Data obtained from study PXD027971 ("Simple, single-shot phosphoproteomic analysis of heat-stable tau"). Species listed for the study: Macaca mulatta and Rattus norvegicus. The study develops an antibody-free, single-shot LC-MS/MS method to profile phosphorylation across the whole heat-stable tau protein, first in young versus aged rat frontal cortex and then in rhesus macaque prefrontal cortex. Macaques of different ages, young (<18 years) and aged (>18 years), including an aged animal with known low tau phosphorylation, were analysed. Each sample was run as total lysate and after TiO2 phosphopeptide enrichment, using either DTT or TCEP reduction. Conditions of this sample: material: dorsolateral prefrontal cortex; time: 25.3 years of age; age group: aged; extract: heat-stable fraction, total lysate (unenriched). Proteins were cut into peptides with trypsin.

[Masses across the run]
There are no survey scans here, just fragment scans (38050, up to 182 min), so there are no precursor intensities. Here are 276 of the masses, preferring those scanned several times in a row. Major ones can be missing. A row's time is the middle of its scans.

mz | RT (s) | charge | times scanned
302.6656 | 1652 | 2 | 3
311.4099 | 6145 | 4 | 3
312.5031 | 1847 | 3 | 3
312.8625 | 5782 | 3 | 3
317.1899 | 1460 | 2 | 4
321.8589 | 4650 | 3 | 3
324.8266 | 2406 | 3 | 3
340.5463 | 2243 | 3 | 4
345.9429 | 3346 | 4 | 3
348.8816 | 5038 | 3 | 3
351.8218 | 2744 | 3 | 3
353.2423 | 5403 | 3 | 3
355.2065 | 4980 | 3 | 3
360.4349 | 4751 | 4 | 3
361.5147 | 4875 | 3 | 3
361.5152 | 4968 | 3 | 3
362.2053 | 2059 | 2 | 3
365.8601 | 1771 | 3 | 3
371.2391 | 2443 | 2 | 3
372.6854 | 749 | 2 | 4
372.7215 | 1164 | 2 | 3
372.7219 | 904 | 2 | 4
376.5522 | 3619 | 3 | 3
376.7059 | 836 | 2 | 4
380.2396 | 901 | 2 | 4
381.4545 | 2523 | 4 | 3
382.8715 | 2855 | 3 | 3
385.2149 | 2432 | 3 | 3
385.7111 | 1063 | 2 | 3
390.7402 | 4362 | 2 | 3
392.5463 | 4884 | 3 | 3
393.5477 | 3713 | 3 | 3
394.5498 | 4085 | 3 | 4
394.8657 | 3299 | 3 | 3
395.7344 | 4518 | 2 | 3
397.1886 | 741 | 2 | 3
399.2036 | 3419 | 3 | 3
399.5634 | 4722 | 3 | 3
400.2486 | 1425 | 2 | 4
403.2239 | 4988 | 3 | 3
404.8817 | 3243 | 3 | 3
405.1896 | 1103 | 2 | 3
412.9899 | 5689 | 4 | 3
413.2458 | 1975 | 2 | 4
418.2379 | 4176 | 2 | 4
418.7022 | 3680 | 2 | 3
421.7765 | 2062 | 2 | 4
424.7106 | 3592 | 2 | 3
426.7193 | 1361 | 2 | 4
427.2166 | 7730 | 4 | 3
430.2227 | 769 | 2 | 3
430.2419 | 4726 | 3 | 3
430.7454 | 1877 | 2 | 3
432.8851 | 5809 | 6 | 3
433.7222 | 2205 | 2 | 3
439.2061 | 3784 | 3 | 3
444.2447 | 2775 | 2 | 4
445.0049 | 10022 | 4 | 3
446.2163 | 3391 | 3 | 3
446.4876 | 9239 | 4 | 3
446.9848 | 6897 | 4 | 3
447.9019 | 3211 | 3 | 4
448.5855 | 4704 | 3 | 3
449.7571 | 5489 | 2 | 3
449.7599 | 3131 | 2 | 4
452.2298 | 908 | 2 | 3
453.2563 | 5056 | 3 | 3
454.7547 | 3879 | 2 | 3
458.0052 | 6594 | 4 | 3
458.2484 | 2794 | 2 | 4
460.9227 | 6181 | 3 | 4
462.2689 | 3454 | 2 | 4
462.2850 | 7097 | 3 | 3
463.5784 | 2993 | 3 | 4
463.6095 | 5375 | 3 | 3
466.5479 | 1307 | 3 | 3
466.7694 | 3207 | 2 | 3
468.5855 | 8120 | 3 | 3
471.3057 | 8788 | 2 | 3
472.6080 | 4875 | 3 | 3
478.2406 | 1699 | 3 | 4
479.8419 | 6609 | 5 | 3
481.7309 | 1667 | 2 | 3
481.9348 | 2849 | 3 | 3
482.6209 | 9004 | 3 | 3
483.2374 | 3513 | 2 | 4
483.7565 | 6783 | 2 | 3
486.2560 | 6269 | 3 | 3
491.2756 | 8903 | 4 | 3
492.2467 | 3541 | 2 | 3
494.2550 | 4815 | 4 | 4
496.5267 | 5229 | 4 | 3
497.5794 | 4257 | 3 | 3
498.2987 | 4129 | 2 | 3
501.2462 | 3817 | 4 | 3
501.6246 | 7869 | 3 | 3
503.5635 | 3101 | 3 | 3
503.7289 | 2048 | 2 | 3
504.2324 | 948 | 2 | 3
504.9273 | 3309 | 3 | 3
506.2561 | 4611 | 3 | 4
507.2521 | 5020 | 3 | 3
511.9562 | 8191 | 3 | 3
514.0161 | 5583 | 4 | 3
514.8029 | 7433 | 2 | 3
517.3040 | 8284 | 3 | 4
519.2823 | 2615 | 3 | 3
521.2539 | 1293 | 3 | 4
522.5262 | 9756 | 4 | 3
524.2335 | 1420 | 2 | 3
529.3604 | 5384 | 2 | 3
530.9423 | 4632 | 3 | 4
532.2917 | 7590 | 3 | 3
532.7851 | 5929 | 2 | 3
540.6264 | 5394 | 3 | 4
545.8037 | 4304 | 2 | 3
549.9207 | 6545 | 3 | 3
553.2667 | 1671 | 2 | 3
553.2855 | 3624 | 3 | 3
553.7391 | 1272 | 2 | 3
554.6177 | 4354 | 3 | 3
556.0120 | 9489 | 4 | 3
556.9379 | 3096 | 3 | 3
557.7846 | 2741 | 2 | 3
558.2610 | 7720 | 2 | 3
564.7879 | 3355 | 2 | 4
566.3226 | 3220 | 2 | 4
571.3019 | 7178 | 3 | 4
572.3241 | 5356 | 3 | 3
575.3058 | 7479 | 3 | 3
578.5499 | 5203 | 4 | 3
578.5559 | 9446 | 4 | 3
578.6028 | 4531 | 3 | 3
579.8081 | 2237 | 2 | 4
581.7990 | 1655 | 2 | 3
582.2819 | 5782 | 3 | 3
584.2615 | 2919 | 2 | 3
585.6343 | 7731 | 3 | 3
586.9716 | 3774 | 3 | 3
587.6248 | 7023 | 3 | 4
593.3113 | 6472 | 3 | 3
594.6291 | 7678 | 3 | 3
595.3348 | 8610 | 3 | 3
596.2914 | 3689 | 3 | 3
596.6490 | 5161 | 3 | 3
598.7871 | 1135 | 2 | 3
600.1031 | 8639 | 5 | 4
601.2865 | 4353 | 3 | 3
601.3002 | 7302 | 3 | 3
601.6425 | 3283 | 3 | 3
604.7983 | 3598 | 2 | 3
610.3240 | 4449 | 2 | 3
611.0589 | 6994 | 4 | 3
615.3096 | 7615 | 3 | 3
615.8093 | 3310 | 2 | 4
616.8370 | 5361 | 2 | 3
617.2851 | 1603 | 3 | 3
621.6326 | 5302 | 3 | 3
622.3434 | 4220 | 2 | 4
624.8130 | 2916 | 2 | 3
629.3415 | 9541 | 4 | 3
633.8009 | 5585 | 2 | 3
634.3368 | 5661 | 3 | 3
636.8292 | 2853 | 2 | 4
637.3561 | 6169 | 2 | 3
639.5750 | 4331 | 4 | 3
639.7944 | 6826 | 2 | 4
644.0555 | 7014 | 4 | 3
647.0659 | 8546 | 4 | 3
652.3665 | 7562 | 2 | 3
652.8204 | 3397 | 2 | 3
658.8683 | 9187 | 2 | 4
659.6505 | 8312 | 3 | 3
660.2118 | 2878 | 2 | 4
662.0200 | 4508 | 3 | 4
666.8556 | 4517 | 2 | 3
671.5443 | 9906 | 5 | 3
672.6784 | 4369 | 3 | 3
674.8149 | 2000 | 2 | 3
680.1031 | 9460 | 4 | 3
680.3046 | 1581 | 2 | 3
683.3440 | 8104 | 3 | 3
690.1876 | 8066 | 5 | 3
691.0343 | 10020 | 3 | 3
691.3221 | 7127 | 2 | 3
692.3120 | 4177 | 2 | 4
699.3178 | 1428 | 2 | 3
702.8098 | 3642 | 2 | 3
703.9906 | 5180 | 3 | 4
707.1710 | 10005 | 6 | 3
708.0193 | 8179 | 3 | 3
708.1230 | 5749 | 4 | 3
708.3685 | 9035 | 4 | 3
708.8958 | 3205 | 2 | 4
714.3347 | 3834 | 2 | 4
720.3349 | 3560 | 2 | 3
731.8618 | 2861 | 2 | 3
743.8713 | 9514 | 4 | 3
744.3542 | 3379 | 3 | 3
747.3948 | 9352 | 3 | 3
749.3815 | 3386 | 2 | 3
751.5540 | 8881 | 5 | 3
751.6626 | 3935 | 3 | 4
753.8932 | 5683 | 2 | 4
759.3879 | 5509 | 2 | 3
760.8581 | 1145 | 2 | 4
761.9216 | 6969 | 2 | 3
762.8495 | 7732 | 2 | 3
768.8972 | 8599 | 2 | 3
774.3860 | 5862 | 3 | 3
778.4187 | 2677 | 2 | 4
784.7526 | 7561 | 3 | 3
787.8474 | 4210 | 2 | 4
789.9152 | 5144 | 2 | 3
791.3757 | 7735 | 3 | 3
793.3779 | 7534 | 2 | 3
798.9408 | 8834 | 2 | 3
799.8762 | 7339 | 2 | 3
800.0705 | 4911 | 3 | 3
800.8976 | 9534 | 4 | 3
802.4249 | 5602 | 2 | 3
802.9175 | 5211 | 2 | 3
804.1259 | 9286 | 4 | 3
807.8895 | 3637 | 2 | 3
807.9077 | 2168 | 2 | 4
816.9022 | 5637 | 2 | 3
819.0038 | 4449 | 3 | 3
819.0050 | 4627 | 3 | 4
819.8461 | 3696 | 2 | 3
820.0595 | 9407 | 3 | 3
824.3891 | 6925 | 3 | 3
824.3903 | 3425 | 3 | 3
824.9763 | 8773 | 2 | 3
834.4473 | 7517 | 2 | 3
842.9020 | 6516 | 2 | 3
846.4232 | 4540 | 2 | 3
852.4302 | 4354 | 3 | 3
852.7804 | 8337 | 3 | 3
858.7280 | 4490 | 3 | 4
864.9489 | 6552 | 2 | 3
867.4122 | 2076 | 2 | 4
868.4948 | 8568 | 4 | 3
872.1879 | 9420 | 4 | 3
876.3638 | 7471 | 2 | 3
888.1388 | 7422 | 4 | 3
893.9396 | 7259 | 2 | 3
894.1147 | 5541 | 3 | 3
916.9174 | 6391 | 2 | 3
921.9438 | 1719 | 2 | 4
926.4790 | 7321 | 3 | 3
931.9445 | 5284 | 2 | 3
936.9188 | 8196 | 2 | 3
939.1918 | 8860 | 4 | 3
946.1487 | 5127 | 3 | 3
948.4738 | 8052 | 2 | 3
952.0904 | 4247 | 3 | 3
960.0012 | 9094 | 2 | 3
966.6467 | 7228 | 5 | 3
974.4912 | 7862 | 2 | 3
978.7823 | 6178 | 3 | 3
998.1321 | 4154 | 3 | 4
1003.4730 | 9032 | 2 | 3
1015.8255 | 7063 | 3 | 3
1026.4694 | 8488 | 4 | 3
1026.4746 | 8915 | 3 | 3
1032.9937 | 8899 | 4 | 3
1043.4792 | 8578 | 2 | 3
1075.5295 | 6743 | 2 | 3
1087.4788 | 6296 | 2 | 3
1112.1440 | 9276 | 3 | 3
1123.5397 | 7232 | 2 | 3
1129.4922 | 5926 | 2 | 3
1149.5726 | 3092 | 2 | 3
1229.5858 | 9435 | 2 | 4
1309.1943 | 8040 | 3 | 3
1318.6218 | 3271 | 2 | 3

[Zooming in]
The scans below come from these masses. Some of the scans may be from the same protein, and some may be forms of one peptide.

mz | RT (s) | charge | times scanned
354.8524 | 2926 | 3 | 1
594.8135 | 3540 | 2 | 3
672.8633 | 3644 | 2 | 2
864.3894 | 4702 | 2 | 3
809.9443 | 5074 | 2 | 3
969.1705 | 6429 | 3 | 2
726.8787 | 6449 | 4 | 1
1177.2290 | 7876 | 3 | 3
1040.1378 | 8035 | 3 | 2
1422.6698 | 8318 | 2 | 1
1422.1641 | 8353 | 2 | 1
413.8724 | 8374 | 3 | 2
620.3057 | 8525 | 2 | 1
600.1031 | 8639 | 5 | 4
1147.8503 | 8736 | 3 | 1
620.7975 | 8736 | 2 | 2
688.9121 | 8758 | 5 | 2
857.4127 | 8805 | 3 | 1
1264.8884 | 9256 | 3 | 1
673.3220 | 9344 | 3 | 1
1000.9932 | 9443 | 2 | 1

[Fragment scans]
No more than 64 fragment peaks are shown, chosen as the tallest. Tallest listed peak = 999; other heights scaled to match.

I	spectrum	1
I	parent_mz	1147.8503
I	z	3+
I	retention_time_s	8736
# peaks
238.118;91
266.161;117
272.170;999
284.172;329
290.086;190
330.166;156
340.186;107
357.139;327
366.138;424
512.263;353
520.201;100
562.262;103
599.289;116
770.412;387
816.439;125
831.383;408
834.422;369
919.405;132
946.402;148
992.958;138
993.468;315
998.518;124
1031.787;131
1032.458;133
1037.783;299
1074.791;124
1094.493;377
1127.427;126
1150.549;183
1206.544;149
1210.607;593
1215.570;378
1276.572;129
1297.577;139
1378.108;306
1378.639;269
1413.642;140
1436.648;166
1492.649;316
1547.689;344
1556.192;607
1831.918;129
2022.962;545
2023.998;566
Top hit: SIEPGSDYYELSDTRESVHESIDTMSPMHK at M+1 (confidence 0.90)
Assignments:
284.17 → y2
512.26 → y4
599.29 → y5
831.38 → y7
946.40 → y8
992.96 → y17++
1150.55 → y20++
1378.11 → y23++
1556.19 → y27++
330.17 → b3
266.16 → y2-H2O
1206.54 → y21-NH3++
1547.69 → y27-NH3++
340.19 → int IEP
357.14 → int PGSD
520.20 → int PGSDY
993.47 → y17++ iso1

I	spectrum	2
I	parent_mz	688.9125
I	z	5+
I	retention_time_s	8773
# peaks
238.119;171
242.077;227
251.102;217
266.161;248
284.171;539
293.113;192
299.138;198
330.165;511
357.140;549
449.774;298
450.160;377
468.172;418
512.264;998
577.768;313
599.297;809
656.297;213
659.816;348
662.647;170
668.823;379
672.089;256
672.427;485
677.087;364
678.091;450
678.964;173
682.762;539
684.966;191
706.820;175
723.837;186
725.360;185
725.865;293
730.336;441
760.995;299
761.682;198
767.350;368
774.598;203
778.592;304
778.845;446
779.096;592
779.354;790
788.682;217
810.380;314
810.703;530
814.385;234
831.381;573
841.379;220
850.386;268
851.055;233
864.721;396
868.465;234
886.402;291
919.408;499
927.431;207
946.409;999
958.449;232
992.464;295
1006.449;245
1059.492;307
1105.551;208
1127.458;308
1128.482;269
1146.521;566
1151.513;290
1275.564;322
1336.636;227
Top hit: SIEPGSDYYELSDTRESVHESIDTMSPMHK (confidence 0.90)
Assignments:
284.17 → y2
512.26 → y4
599.30 → y5
730.34 → y6
831.38 → y7
946.41 → y8
1059.49 → y9
1146.52 → y10
1275.56 → y11
706.82 → y12++
767.35 → y20+++
864.72 → y22+++
330.17 → b3
266.16 → y2-H2O
357.14 → int PGSD

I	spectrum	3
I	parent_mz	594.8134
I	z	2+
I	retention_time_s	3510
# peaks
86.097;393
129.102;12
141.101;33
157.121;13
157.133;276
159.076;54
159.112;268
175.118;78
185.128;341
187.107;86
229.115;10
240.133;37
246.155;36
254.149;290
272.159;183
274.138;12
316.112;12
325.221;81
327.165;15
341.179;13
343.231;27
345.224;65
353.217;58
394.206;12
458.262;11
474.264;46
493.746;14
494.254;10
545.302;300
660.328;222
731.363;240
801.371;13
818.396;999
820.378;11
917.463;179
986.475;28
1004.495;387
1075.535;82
Top hit: LASVSADAEVAR (confidence 0.99)
Assignments:
175.12 → y1
246.16 → y2
345.22 → y3
474.26 → y4
545.30 → y5
660.33 → y6
731.36 → y7
818.40 → y8
917.46 → y9
1004.50 → y10
1075.54 → y11
185.13 → b2
272.16 → b3
458.26 → b5
801.37 → y8-NH3
493.75 → y10-H2O++
254.15 → b3-H2O
353.22 → b4-H2O
157.13 → a2
159.08 → int AS
159.11 → int SV-CO
187.11 → int SV
229.12 → int EV
274.14 → int SVS
316.11 → int DAE
86.10 → imm(L/I)

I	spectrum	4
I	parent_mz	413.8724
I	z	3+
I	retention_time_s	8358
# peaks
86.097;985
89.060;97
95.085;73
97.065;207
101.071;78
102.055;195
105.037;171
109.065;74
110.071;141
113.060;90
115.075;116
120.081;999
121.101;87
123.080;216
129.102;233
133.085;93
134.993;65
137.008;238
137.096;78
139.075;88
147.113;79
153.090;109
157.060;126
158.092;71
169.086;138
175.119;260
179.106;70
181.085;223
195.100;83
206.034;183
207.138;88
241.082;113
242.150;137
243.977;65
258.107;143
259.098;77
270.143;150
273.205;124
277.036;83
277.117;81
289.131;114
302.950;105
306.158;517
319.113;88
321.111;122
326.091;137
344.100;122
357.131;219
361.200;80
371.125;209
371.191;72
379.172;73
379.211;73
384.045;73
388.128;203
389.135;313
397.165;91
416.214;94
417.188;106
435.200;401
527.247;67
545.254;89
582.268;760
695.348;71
Top hit: SSIQELFEMR (confidence 0.99)
Assignments:
175.12 → y1
306.16 → y2
435.20 → y3
582.27 → y4
695.35 → y5
416.21 → b4
545.25 → b5
158.09 → y1-NH3
289.13 → y2-NH3
417.19 → y3-H2O
157.06 → b2-H2O
270.14 → b3-H2O
527.25 → b5-H2O
242.15 → int IQ
258.11 → int QE
277.12 → int FE
371.19 → int IQE
86.10 → imm(L/I)
101.07 → imm(Q)
102.06 → imm(E)
120.08 → imm(F)

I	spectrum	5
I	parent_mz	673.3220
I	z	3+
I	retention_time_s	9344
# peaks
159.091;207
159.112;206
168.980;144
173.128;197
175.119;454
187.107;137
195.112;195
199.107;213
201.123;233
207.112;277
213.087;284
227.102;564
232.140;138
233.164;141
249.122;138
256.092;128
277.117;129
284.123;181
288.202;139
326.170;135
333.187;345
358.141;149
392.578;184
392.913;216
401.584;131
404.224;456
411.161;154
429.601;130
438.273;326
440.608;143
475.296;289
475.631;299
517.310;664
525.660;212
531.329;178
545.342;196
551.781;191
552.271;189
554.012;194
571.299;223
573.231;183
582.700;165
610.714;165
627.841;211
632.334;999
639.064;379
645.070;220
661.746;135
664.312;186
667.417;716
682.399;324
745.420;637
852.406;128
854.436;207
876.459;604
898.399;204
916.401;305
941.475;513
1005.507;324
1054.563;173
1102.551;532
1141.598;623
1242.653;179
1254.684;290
Top hit: N[Deamidated]GTVM[Oxidation]APDLPEMLDLAGTR (confidence 0.90)
Assignments:
175.12 → y1
333.19 → y3
404.22 → y4
517.31 → y5
632.33 → y6
745.42 → y7
876.46 → y8
1005.51 → y9
1102.55 → y10
551.78 → y10++
916.40 → b9
256.09 → b3-H2O
573.23 → b6-H2O
852.41 → b9-CH4SO
898.40 → b9-H2O
284.12 → int APD
326.17 → int PDL
358.14 → int PEM

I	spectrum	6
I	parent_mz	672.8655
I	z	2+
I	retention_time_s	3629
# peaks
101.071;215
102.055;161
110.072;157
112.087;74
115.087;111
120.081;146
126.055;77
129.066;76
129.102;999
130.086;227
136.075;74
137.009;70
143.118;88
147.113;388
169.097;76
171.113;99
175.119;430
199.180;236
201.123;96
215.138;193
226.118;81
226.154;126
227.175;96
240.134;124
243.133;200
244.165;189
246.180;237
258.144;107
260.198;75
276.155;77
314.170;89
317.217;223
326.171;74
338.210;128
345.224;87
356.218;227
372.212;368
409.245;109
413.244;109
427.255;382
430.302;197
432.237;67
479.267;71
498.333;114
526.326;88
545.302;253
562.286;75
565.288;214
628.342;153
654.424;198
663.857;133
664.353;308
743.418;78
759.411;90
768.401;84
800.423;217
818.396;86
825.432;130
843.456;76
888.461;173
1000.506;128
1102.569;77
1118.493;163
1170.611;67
Compared with scan 3, the neutral mass is about 156.10 Da heavier. The peaks in common include scan 3's y1, y3, y5 and y8.
Top hit: RLASVSADAEVAR (confidence 0.50)
Assignments:
175.12 → y1
345.22 → y3
545.30 → y5
818.40 → y8
800.42 → b8
1000.51 → b10
1170.61 → b12
663.86 → parent-H2O++
664.35 → parent-NH3++
102.06 → imm(E)
112.09 → imm(R-NH3)

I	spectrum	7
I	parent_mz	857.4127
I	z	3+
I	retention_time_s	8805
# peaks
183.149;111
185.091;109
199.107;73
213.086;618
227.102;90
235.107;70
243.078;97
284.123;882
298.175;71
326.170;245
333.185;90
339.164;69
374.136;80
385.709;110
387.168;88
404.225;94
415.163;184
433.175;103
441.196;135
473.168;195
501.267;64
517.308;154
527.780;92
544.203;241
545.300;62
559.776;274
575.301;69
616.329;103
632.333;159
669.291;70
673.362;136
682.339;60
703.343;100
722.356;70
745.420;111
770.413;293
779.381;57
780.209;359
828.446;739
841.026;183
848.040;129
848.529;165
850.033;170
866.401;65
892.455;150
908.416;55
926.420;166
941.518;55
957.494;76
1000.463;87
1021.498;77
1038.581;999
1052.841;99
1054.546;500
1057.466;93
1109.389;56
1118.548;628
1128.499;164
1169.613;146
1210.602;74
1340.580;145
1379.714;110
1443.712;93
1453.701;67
Against scan 5, the neutral mass is about 552.27 Da heavier. Recurring here: that scan's y3, y4, y5, y6 and y7.
Top hit: DFYKNGTVMAPDLPEM[Oxidation]LDLAGTR (confidence 0.90)
Assignments:
333.19 → y3
404.23 → y4
517.31 → y5
632.33 → y6
745.42 → y7
892.46 → y8
1021.50 → y9
1118.55 → y10
559.78 → y10++
616.33 → y11++
1443.71 → y13
722.36 → y13++
957.49 → y9-CH4SO
1054.55 → y10-CH4SO
527.78 → y10-CH4SO++
1379.71 → y13-CH4SO
1000.46 → y19-NH3++
908.42 → b8-NH3
235.11 → a2

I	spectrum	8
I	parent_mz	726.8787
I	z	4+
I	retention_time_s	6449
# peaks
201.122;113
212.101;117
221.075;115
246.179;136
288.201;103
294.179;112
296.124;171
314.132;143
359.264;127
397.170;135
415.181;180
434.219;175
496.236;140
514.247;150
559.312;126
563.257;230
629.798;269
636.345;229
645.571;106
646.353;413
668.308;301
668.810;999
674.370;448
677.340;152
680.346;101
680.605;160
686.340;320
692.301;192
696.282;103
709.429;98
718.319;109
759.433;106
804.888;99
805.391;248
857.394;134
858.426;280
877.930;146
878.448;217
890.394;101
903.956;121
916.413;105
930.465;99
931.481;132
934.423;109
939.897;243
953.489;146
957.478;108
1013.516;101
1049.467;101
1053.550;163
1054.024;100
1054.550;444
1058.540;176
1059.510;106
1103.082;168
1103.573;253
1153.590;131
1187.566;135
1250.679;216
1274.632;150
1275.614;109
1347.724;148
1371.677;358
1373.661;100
Top hit: SVPSETVVEDSRTGLPPVTDENHVIVK (confidence 0.90)
Assignments:
246.18 → y2
359.26 → y3
709.43 → y6
953.49 → y8
1054.55 → y9
1250.68 → y11
1347.72 → y12
674.37 → y12++
759.43 → y14++
1053.55 → y19++
1103.08 → y20++

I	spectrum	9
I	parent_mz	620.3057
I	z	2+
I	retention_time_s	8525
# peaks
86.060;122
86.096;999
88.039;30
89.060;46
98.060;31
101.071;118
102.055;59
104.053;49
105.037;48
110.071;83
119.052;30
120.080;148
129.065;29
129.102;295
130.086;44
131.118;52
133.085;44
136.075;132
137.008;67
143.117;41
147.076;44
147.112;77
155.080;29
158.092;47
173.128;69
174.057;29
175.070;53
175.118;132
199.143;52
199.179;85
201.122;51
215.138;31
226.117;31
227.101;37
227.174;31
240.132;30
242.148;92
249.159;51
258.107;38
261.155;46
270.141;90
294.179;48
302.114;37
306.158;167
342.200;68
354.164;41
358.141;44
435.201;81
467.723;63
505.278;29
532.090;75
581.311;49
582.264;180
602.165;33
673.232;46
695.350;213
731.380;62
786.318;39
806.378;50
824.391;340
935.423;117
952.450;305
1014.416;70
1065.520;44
The same neutral mass as scan 4, at another charge, but 3 min later. The peaks in common include scan 4's y1, y2, y3, y4 and y5.
Top hit: SSIQELFEMR (confidence 0.99)
Assignments:
175.12 → y1
306.16 → y2
435.20 → y3
582.26 → y4
695.35 → y5
824.39 → y6
952.45 → y7
175.07 → b2
158.09 → y1-NH3
806.38 → y6-H2O
935.42 → y7-NH3
467.72 → y7-H2O++
270.14 → b3-H2O
147.08 → a2
173.13 → int SI-CO
201.12 → int SI
242.15 → int IQ
258.11 → int QE
86.10 → imm(L/I)
101.07 → imm(Q)
102.06 → imm(E)
104.05 → imm(M)
120.08 → imm(F)

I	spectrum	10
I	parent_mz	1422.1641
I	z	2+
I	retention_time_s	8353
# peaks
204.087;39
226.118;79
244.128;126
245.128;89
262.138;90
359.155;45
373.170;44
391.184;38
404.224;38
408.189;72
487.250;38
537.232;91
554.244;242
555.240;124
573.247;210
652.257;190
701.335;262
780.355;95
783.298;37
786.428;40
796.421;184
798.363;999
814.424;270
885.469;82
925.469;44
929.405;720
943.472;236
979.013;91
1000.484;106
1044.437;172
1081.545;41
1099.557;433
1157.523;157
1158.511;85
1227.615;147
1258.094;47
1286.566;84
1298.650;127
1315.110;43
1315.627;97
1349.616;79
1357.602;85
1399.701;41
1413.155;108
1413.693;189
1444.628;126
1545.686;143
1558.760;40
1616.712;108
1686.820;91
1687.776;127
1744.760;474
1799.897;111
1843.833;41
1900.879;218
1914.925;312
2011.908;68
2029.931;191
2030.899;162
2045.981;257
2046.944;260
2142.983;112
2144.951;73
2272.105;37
Top hit: VDDKDKIEGVGAATSAELDMPFYEDK (confidence 0.99)
Assignments:
262.14 → y2
391.18 → y3
554.24 → y4
798.36 → y6
929.41 → y7
1044.44 → y8
1157.52 → y9
1286.57 → y10
1357.60 → y11
1444.63 → y12
1545.69 → y13
1616.71 → y14
1687.78 → y15
1744.76 → y16
1843.83 → y17
1900.88 → y18
2029.93 → y19
1315.11 → y24++
573.25 → b5
701.34 → b6
814.42 → b7
943.47 → b8
1000.48 → b9
1099.56 → b10
1227.62 → b12
1298.65 → b13
1399.70 → b14
1686.82 → b17
1799.90 → b18
1914.93 → b19
2045.98 → b20
2142.98 → b21
244.13 → y2-H2O
373.17 → y3-H2O
780.36 → y6-H2O
2011.91 → y19-H2O
555.24 → b5-H2O
796.42 → b7-H2O
925.47 → b8-H2O
1081.55 → b10-H2O
2272.11 → b22-H2O
1413.16 → parent-H2O++
245.13 → int PF
359.16 → int DDK
408.19 → int PFY
487.25 → int DKDK
537.23 → int PFYE
652.26 → int PFYED

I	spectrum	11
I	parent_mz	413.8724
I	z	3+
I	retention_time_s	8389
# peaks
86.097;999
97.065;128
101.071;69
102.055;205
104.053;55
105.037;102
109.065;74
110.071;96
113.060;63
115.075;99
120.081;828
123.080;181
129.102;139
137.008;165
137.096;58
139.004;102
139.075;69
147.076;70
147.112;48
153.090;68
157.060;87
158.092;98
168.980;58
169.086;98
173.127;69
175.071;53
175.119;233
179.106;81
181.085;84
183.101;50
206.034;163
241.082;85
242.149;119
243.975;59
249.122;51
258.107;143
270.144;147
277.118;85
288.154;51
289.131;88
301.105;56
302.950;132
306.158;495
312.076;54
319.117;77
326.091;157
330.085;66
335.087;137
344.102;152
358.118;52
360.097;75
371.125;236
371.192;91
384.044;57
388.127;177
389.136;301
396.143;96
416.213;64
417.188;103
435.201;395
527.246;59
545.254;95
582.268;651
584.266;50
The same precursor as scan 4. Shared peaks include scan 4's b4, b5, y1, y2, y3 and y4.
Top hit: SSIQELFEMR (confidence 0.99)
Assignments:
175.12 → y1
306.16 → y2
435.20 → y3
582.27 → y4
175.07 → b2
288.15 → b3
416.21 → b4
545.25 → b5
158.09 → y1-NH3
289.13 → y2-NH3
417.19 → y3-H2O
157.06 → b2-H2O
270.14 → b3-H2O
527.25 → b5-H2O
147.08 → a2
242.15 → int IQ
249.12 → int FE-CO
258.11 → int QE
277.12 → int FE
371.19 → int IQE
86.10 → imm(L/I)
101.07 → imm(Q)
102.06 → imm(E)
104.05 → imm(M)
120.08 → imm(F)

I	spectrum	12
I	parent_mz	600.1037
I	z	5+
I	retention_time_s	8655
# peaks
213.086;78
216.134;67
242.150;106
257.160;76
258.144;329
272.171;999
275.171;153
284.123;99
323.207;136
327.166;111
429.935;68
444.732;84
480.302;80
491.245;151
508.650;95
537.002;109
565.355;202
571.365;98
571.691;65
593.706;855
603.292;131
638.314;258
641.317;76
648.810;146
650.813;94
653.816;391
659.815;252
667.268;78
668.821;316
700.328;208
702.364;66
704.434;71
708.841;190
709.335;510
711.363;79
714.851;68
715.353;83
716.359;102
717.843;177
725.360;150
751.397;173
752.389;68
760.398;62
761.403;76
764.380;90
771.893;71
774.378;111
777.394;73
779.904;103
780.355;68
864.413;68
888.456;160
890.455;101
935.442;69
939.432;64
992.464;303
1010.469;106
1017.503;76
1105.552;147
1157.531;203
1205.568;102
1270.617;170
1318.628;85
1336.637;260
Top hit: ESKPPKPADEEAGIIQTSTEHIFSEQK (confidence 0.90)
Assignments:
275.17 → y2
491.25 → y4
638.31 → y5
751.40 → y6
888.46 → y7
444.73 → y7++
1017.50 → y8
1205.57 → y10
603.29 → y10++
653.82 → y11++
717.84 → y12++
1336.64 → b13
668.82 → b13++
725.36 → b14++
257.16 → y2-H2O
258.14 → y2-NH3
708.84 → y12-H2O++
709.34 → y12-NH3++
327.17 → b3-H2O
1318.63 → b13-H2O
659.82 → b13-H2O++
716.36 → b14-H2O++
216.13 → int SK
242.15 → int IQ
284.12 → int PAD
323.21 → int KPP

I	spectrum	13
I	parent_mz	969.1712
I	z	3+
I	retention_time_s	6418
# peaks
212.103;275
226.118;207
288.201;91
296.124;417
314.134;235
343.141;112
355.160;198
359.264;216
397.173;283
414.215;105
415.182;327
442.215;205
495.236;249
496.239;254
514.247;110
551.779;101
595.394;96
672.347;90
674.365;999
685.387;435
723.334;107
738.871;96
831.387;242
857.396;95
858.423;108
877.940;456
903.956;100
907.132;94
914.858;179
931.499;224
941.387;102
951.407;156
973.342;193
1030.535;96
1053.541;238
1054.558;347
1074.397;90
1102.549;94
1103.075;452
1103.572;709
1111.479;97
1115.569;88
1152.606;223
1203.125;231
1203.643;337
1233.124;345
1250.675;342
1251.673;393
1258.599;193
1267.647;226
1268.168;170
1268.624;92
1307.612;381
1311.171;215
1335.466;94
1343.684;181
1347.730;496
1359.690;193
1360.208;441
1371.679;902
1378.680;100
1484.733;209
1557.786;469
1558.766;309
Top hit: SVPSETVVEDSRTGLPPVTDENHVIVK at M+1 (confidence 0.99)
Assignments:
359.26 → y3
595.39 → y5
1054.56 → y9
1250.68 → y11
1347.73 → y12
674.37 → y12++
931.50 → y17++
1053.54 → y19++
1103.08 → y20++
1152.61 → y21++
1203.13 → y22++
1267.65 → y23++
1311.17 → y24++
1359.69 → y25++
1557.79 → b15
1268.62 → b12-H2O
296.12 → int PSE-H2O
314.13 → int PSE
415.18 → int PSET
514.25 → int PSETV
1103.57 → y20++ iso1
1251.67 → y11 iso1

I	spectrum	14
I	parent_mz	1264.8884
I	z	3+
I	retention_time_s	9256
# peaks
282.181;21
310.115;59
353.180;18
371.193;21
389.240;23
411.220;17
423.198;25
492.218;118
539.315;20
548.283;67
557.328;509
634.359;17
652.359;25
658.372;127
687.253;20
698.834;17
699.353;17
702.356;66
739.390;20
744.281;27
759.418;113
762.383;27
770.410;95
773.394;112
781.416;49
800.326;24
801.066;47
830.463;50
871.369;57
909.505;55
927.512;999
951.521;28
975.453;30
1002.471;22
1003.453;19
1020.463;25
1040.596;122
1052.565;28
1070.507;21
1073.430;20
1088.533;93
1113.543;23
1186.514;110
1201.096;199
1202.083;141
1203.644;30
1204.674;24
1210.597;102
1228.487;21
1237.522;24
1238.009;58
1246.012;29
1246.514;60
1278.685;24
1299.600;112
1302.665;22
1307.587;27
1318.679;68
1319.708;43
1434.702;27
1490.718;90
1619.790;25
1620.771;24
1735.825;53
Top hit: GHDLS[Phospho]PLASDILTNTSGS[Phospho]MDEGDDYLPATTPALEK at M+1 (confidence 0.40); else GHDLS[Phospho]PLASDILTNTS[Phospho]GSMDEGDDYLPATTPALEK at M+1 (confidence 0.35); else GHDLS[Phospho]PLASDILTNT[Phospho]SGSMDEGDDYLPATTPALEK at M+1 (confidence 0.20)
Same sequence; the site is what is uncertain.
Assignments (first sequence):
389.24 → y3
557.33 → y5
658.37 → y6
759.42 → y7
830.46 → y8
927.51 → y9
1040.60 → y10
1203.64 → y11
1318.68 → y12
1490.72 → y14
1619.79 → y15
310.12 → b3
423.20 → b4
687.25 → b6
800.33 → b7
871.37 → b8
1073.43 → b10
1186.51 → b11
1299.60 → b12
539.32 → y5-H2O
909.51 → y9-H2O
1238.01 → y23-H2O++
492.22 → b5-H3PO4
702.36 → b7-H3PO4
773.39 → b8-H3PO4
975.45 → b10-H3PO4
1088.53 → b11-H3PO4
1302.67 → b13-H3PO4
1228.49 → b23-H2O++
1246.01 → b24-H3PO4++
282.18 → int PLA
371.19 → int PATT
411.22 → int PALE
1246.51 → b24-H3PO4++ iso1

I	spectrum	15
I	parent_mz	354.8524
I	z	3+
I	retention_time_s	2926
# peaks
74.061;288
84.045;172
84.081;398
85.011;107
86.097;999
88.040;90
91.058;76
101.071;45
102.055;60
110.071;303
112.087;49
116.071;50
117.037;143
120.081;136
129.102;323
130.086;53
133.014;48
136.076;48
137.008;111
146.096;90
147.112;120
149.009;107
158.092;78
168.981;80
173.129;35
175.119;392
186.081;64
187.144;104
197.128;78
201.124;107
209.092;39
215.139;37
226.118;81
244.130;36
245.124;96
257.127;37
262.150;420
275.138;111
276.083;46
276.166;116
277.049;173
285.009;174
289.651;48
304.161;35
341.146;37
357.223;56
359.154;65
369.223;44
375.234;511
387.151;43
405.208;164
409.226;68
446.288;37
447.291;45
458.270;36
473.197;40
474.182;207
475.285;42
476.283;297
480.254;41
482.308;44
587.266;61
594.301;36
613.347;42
Top hit: N[Deamidated]KDDLTLSR (confidence 0.98)
Assignments:
175.12 → y1
262.15 → y2
375.23 → y3
476.28 → y4
244.13 → b2
359.15 → b3
474.18 → b4
587.27 → b5
158.09 → y1-NH3
245.12 → y2-NH3
357.22 → y3-H2O
458.27 → y4-H2O
226.12 → b2-H2O
341.15 → b3-H2O
88.04 → a1
173.13 → int LS-CO
187.14 → int LT-CO
197.13 → int LT-H2O
201.12 → int LS
215.14 → int LT
74.06 → imm(T)
84.08 → imm(K-NH3)
86.10 → imm(L/I)
112.09 → imm(R-NH3)

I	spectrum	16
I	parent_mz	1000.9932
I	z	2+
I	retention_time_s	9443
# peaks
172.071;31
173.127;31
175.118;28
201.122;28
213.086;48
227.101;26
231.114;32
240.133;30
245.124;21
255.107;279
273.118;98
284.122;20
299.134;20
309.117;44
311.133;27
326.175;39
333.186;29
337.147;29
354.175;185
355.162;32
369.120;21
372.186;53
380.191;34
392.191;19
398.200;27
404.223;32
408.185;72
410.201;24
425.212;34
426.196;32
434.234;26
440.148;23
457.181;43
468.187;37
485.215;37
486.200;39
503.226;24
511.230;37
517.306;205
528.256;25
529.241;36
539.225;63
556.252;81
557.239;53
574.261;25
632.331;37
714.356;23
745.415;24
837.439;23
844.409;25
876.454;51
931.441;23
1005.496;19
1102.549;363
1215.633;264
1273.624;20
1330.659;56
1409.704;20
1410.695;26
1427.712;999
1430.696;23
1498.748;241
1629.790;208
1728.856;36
Against scan 5, this peptide measures about 16.97 Da lighter. The peaks in common include that scan's y3, y4, y5, y6, y7, y8, y9 and y10.
Top hit: NGTVMAPDLPEMLDLAGTR (confidence 0.99)
Assignments:
175.12 → y1
333.19 → y3
404.22 → y4
517.31 → y5
632.33 → y6
745.42 → y7
876.45 → y8
1005.50 → y9
1102.55 → y10
1215.63 → y11
1330.66 → y12
1427.71 → y13
714.36 → y13++
1498.75 → y14
1629.79 → y15
1728.86 → y16
172.07 → b2
273.12 → b3
372.19 → b4
503.23 → b5
574.26 → b6
1409.70 → y13-H2O
1410.70 → y13-NH3
255.11 → b3-H2O
354.18 → b4-H2O
355.16 → b4-NH3
485.22 → b5-H2O
486.20 → b5-NH3
556.25 → b6-H2O
557.24 → b6-NH3
245.12 → a3
173.13 → int TV-CO
201.12 → int TV
213.09 → int PD
227.10 → int PE
231.11 → int VM
284.12 → int APD

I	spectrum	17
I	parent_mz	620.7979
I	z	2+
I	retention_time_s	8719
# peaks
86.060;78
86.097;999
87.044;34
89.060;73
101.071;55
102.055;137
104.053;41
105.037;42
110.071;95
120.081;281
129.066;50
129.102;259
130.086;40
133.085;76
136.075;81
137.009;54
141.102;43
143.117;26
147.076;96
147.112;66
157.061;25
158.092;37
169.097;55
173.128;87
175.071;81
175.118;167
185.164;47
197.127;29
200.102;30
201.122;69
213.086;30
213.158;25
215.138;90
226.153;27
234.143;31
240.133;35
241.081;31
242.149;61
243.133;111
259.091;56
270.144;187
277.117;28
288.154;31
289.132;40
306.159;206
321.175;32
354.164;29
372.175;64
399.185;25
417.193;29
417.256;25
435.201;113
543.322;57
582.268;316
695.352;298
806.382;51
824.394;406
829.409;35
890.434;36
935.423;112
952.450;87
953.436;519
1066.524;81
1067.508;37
Against scan 9, the neutral mass is about 0.98 Da heavier. Shared peaks include that scan's b2, y1, y2, y3, y4, y5 and y6. Shifted by that mass: scan 9's y7 to 953.44.
Top hit: SSIQ[Deamidated]ELFEMR (confidence 0.95)
Assignments:
175.12 → y1
306.16 → y2
435.20 → y3
582.27 → y4
695.35 → y5
824.39 → y6
953.44 → y7
1066.52 → y8
175.07 → b2
288.15 → b3
417.19 → b4
806.38 → b7
935.42 → b8
158.09 → y1-NH3
289.13 → y2-NH3
157.06 → b2-H2O
270.14 → b3-H2O
399.19 → b4-H2O
147.08 → a2
173.13 → int SI-CO
201.12 → int SI
215.14 → int IQ[Deamidated]-CO
241.08 → int Q[Deamidated]E-H2O
243.13 → int IQ[Deamidated]
259.09 → int Q[Deamidated]E
277.12 → int FE
354.16 → int IQ[Deamidated]E-H2O
372.18 → int IQ[Deamidated]E
86.10 → imm(L/I)
102.06 → imm(E)
104.05 → imm(M)
120.08 → imm(F)

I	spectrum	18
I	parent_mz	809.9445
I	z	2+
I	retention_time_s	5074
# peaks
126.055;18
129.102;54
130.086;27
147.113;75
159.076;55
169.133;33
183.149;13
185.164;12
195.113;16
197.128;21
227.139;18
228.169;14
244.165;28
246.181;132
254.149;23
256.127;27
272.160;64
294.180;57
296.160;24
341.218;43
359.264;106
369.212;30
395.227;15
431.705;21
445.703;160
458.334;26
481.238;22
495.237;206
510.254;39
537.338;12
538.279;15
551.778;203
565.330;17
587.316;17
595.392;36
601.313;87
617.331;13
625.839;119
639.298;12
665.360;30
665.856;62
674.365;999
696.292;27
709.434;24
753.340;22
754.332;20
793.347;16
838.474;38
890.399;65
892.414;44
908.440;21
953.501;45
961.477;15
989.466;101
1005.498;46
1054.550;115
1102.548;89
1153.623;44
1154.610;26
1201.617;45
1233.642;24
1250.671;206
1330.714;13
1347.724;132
Relative to scan 8, the neutral mass is about 1285.61 Da lighter. Recurring here: scan 8's y2, y3, y6, y8, y9, y11, y12 and y12++.
Top hit: TGLPPVTDENHVIVK (confidence 0.99)
Assignments:
147.11 → y1
246.18 → y2
359.26 → y3
458.33 → y4
595.39 → y5
709.43 → y6
838.47 → y7
953.50 → y8
1054.55 → y9
1153.62 → y10
1250.67 → y11
625.84 → y11++
1347.72 → y12
674.37 → y12++
159.08 → b2
272.16 → b3
369.21 → b4
565.33 → b6
129.10 → y1-H2O
130.09 → y1-NH3
228.17 → y2-H2O
1233.64 → y11-NH3
617.33 → y11-NH3++
665.36 → y12-H2O++
665.86 → y12-NH3++
254.15 → b3-H2O
244.17 → a3
341.22 → a4
537.34 → a6
169.13 → int PV-CO
195.11 → int PP
197.13 → int PV
294.18 → int PPV
395.23 → int PPVT
510.25 → int PPVTD
639.30 → int PPVTDE

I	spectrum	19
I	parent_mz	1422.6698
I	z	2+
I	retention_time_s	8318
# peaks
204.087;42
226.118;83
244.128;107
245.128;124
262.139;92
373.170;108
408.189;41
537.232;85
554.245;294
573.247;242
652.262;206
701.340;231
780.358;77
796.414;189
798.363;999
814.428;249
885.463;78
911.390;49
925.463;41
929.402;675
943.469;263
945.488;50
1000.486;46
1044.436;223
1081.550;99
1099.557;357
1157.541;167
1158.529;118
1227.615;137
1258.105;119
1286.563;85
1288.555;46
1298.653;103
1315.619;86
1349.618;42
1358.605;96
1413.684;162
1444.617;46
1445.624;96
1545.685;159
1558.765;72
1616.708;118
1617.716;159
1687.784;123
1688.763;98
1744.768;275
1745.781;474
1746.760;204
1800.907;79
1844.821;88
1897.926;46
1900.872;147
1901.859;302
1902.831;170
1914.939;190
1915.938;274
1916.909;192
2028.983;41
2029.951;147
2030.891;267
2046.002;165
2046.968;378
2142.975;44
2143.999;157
Top hit: VDDKDKIEGVGAATSAELDMPFYEDK at M+1 (confidence 0.99)
Assignments:
262.14 → y2
554.25 → y4
798.36 → y6
929.40 → y7
1044.44 → y8
1286.56 → y10
1444.62 → y12
1545.69 → y13
1616.71 → y14
1744.77 → y16
1900.87 → y18
2142.98 → y20
573.25 → b5
701.34 → b6
814.43 → b7
943.47 → b8
1000.49 → b9
1099.56 → b10
1227.62 → b12
1298.65 → b13
1914.94 → b19
2046.00 → b20
244.13 → y2-H2O
373.17 → y3-H2O
780.36 → y6-H2O
911.39 → y7-H2O
796.41 → b7-H2O
925.46 → b8-H2O
1081.55 → b10-H2O
1897.93 → b19-NH3
245.13 → int PF
408.19 → int PFY
537.23 → int PFYE
652.26 → int PFYED
1445.62 → y12 iso1
1617.72 → y14 iso1
1745.78 → y16 iso1
1901.86 → y18 iso1
1915.94 → b19 iso1

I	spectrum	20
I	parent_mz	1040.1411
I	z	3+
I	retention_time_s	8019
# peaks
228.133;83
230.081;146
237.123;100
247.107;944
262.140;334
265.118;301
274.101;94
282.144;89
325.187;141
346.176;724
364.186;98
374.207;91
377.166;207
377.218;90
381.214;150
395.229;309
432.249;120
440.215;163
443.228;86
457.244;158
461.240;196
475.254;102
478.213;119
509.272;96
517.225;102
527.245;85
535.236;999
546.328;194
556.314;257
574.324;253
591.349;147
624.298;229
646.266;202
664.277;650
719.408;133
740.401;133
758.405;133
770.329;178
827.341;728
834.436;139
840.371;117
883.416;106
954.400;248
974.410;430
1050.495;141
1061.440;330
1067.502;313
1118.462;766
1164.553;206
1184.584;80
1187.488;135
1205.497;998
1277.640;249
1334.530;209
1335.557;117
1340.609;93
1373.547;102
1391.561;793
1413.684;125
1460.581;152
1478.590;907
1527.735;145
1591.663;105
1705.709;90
Top hit: YTVPLPSPVQDSENLSGESGSFYEGTDDK (confidence 0.99)
Assignments:
262.14 → y2
377.17 → y3
478.21 → y4
535.24 → y5
664.28 → y6
827.34 → y7
974.41 → y8
1061.44 → y9
1118.46 → y10
1205.50 → y11
1334.53 → y12
1391.56 → y13
1478.59 → y14
1591.66 → y15
1705.71 → y16
265.12 → b2
364.19 → b3
461.24 → b4
574.32 → b5
758.41 → b7
1413.68 → b13
1527.74 → b14
517.23 → y5-H2O
646.27 → y6-H2O
1187.49 → y11-H2O
1373.55 → y13-H2O
1460.58 → y14-H2O
247.11 → b2-H2O
346.18 → b3-H2O
443.23 → b4-H2O
556.31 → b5-H2O
740.40 → b7-H2O
237.12 → a2
546.33 → a5
228.13 → int VQ
274.10 → int SGE
282.14 → int PSP
325.19 → int PVQ
381.21 → int PSPV
395.23 → int PLPS
440.22 → int PVQD
509.27 → int PSPVQ
527.25 → int PVQDS
591.35 → int PLPSPV
624.30 → int PSPVQD

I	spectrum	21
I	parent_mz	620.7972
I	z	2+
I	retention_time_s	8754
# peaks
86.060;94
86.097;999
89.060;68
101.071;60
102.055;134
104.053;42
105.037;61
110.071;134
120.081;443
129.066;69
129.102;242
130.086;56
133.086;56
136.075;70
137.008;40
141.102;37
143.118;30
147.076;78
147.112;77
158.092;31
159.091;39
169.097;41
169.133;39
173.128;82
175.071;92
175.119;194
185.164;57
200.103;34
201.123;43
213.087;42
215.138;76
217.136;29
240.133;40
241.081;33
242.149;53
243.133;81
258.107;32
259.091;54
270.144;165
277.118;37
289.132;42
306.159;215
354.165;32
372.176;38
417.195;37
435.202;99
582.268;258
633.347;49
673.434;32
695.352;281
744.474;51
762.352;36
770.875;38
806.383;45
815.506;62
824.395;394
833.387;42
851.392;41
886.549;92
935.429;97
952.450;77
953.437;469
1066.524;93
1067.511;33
The same precursor as scan 17. Recurring here: scan 17's y1, y2, y3, y4, y5, y6, y7 and y8.
Top hit: SSIQ[Deamidated]ELFEMR (confidence 0.98)
Assignments:
175.12 → y1
306.16 → y2
435.20 → y3
582.27 → y4
695.35 → y5
824.40 → y6
953.44 → y7
1066.52 → y8
175.07 → b2
417.20 → b4
806.38 → b7
935.43 → b8
158.09 → y1-NH3
289.13 → y2-NH3
270.14 → b3-H2O
147.08 → a2
173.13 → int SI-CO
201.12 → int SI
215.14 → int IQ[Deamidated]-CO
241.08 → int Q[Deamidated]E-H2O
243.13 → int IQ[Deamidated]
259.09 → int Q[Deamidated]E
277.12 → int FE
354.17 → int IQ[Deamidated]E-H2O
372.18 → int IQ[Deamidated]E
86.10 → imm(L/I)
102.06 → imm(E)
104.05 → imm(M)
120.08 → imm(F)

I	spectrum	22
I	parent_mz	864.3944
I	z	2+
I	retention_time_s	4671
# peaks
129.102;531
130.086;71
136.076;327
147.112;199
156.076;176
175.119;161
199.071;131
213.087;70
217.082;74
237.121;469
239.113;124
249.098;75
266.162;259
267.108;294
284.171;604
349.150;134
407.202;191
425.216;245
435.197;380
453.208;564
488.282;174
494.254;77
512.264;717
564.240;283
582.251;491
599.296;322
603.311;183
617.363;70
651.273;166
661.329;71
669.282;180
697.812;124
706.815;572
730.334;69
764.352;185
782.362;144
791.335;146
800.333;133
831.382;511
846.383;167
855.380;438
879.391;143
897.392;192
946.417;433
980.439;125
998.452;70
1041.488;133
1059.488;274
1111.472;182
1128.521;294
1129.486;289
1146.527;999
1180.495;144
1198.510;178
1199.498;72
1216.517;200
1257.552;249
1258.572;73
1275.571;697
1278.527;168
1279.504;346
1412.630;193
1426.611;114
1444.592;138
Compared with scan 2, this peptide measures about 1712.75 Da lighter. Shared peaks include scan 2's y5, y6, y7, y8, y9, y10, y11 and y12++.
Top hit: ESVHESIDTMSPMHK (confidence 0.90)
Assignments:
147.11 → y1
284.17 → y2
512.26 → y4
599.30 → y5
730.33 → y6
831.38 → y7
946.42 → y8
1059.49 → y9
1146.53 → y10
1275.57 → y11
1412.63 → y12
706.82 → y12++
217.08 → b2
453.21 → b4
582.25 → b5
669.28 → b6
782.36 → b7
897.39 → b8
1129.49 → b10
1216.52 → b11
791.34 → b14++
129.10 → y1-H2O
130.09 → y1-NH3
266.16 → y2-H2O
494.25 → y4-H2O
1041.49 → y9-H2O
1128.52 → y10-H2O
1257.55 → y11-H2O
697.81 → y12-H2O++
199.07 → b2-H2O
435.20 → b4-H2O
564.24 → b5-H2O
651.27 → b6-H2O
764.35 → b7-H2O
879.39 → b8-H2O
980.44 → b9-H2O
1111.47 → b10-H2O
1198.51 → b11-H2O
425.22 → a4
855.38 → parent-H2O++
239.11 → int HE-CO
249.10 → int HE-H2O
267.11 → int HE

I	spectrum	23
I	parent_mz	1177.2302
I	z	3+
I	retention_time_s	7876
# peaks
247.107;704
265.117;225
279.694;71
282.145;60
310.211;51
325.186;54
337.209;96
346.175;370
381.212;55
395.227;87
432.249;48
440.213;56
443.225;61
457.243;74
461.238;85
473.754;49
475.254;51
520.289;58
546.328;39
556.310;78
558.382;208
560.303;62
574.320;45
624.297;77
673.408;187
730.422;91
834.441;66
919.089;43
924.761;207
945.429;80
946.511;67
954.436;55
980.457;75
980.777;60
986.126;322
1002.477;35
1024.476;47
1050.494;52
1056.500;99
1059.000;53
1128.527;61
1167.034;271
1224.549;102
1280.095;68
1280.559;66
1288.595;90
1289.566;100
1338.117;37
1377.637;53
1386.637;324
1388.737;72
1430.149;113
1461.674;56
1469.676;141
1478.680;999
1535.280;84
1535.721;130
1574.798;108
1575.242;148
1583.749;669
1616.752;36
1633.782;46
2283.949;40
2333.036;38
Compared with scan 20, the neutral mass is about 411.27 Da heavier. Shared peaks include that scan's b2, b4 and b5. Moved by the same mass: that scan's y2 to 673.41 (y5 here), y5 to 946.51 (y8 here), y11 to 1616.75 (y14 here).
Top hit: YTVPLPSPVQDSENLSGESGSFYEGTDDKVRR (confidence 0.99)
Assignments:
558.38 → y4
279.69 → y4++
673.41 → y5
337.21 → y5++
946.51 → y8
473.75 → y8++
1616.75 → y14
945.43 → y17++
1059.00 → y19++
2333.04 → y21
1167.03 → y21++
1224.55 → y22++
1338.12 → y24++
1386.64 → y25++
1430.15 → y26++
1478.68 → y27++
1583.75 → y29++
265.12 → b2
461.24 → b4
574.32 → b5
1050.49 → y19-NH3++
1377.64 → y25-H2O++
1469.68 → y27-H2O++
1575.24 → y29-NH3++
247.11 → b2-H2O
346.18 → b3-H2O
443.23 → b4-H2O
556.31 → b5-H2O
546.33 → a5
282.15 → int PSP
310.21 → int VPL
325.19 → int PVQ
381.21 → int PSPV
395.23 → int PLPS
440.21 → int PVQD
624.30 → int PSPVQD

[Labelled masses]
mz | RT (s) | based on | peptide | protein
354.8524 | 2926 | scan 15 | N[Deamidated]KDDLTLSR | Microtubule-associated protein (G7N8T0)
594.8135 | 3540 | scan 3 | LASVSADAEVAR | Microtubule-associated protein (G7N8T0)
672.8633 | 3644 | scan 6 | RLASVSADAEVAR (uncertain) | Microtubule-associated protein (G7N8T0), if the peptide is right
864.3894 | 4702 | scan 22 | ESVHESIDTMSPMHK | Microtubule-associated protein (G7N8T0)
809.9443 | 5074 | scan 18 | TGLPPVTDENHVIVK | Microtubule-associated protein (G7N8T0)
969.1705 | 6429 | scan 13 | SVPSETVVEDSRTGLPPVTDENHVIVK at M+1 | Microtubule-associated protein (G7N8T0)
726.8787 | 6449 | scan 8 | SVPSETVVEDSRTGLPPVTDENHVIVK | Microtubule-associated protein (G7N8T0)
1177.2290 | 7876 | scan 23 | YTVPLPSPVQDSENLSGESGSFYEGTDDKVRR | Microtubule-associated protein (G7N8T0)
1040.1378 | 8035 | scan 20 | YTVPLPSPVQDSENLSGESGSFYEGTDDK | Microtubule-associated protein (G7N8T0)
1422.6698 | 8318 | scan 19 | VDDKDKIEGVGAATSAELDMPFYEDK at M+1 | Microtubule-associated protein (G7N8T0)
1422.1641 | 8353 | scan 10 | VDDKDKIEGVGAATSAELDMPFYEDK | Microtubule-associated protein (G7N8T0)
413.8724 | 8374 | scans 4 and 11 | SSIQELFEMR | Microtubule-associated protein (G7N8T0)
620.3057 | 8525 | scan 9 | SSIQELFEMR | Microtubule-associated protein (G7N8T0)
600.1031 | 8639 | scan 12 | ESKPPKPADEEAGIIQTSTEHIFSEQK | Microtubule-associated protein (G7N8T0)
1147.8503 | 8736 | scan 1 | SIEPGSDYYELSDTRESVHESIDTMSPMHK at M+1 | Microtubule-associated protein (G7N8T0)
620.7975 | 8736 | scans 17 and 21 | SSIQ[Deamidated]ELFEMR | Microtubule-associated protein (G7N8T0)
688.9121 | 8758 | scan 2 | SIEPGSDYYELSDTRESVHESIDTMSPMHK | Microtubule-associated protein (G7N8T0)
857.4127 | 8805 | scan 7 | DFYKNGTVMAPDLPEM[Oxidation]LDLAGTR | Microtubule-associated protein (G7N8T0)
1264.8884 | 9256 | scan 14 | GHDLS[Phospho]PLASDILTNTSGS[Phospho]MDEGDDYLPATTPALEK at M+1 (site uncertain) | Microtubule-associated protein (G7N8T0)
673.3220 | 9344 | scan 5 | N[Deamidated]GTVM[Oxidation]APDLPEMLDLAGTR | Microtubule-associated protein (G7N8T0)
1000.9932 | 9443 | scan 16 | NGTVMAPDLPEMLDLAGTR | Microtubule-associated protein (G7N8T0)

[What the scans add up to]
- Scans 1, 2, 3, 4, 5, 7, 8, 9, 10, 11, 12, 13, 14, 15, 16, 17, 18, 19, 20, 21, 22 and 23: 14 peptides of Microtubule-associated protein (EGK_04746, G7N8T0). These scans cover residues 459-485, 531-566, 585-614, 677-685, 721-755, 794-816, 819-830, 833-859 and 875-906 of its 1827 residues. Scan 6 may belong here too.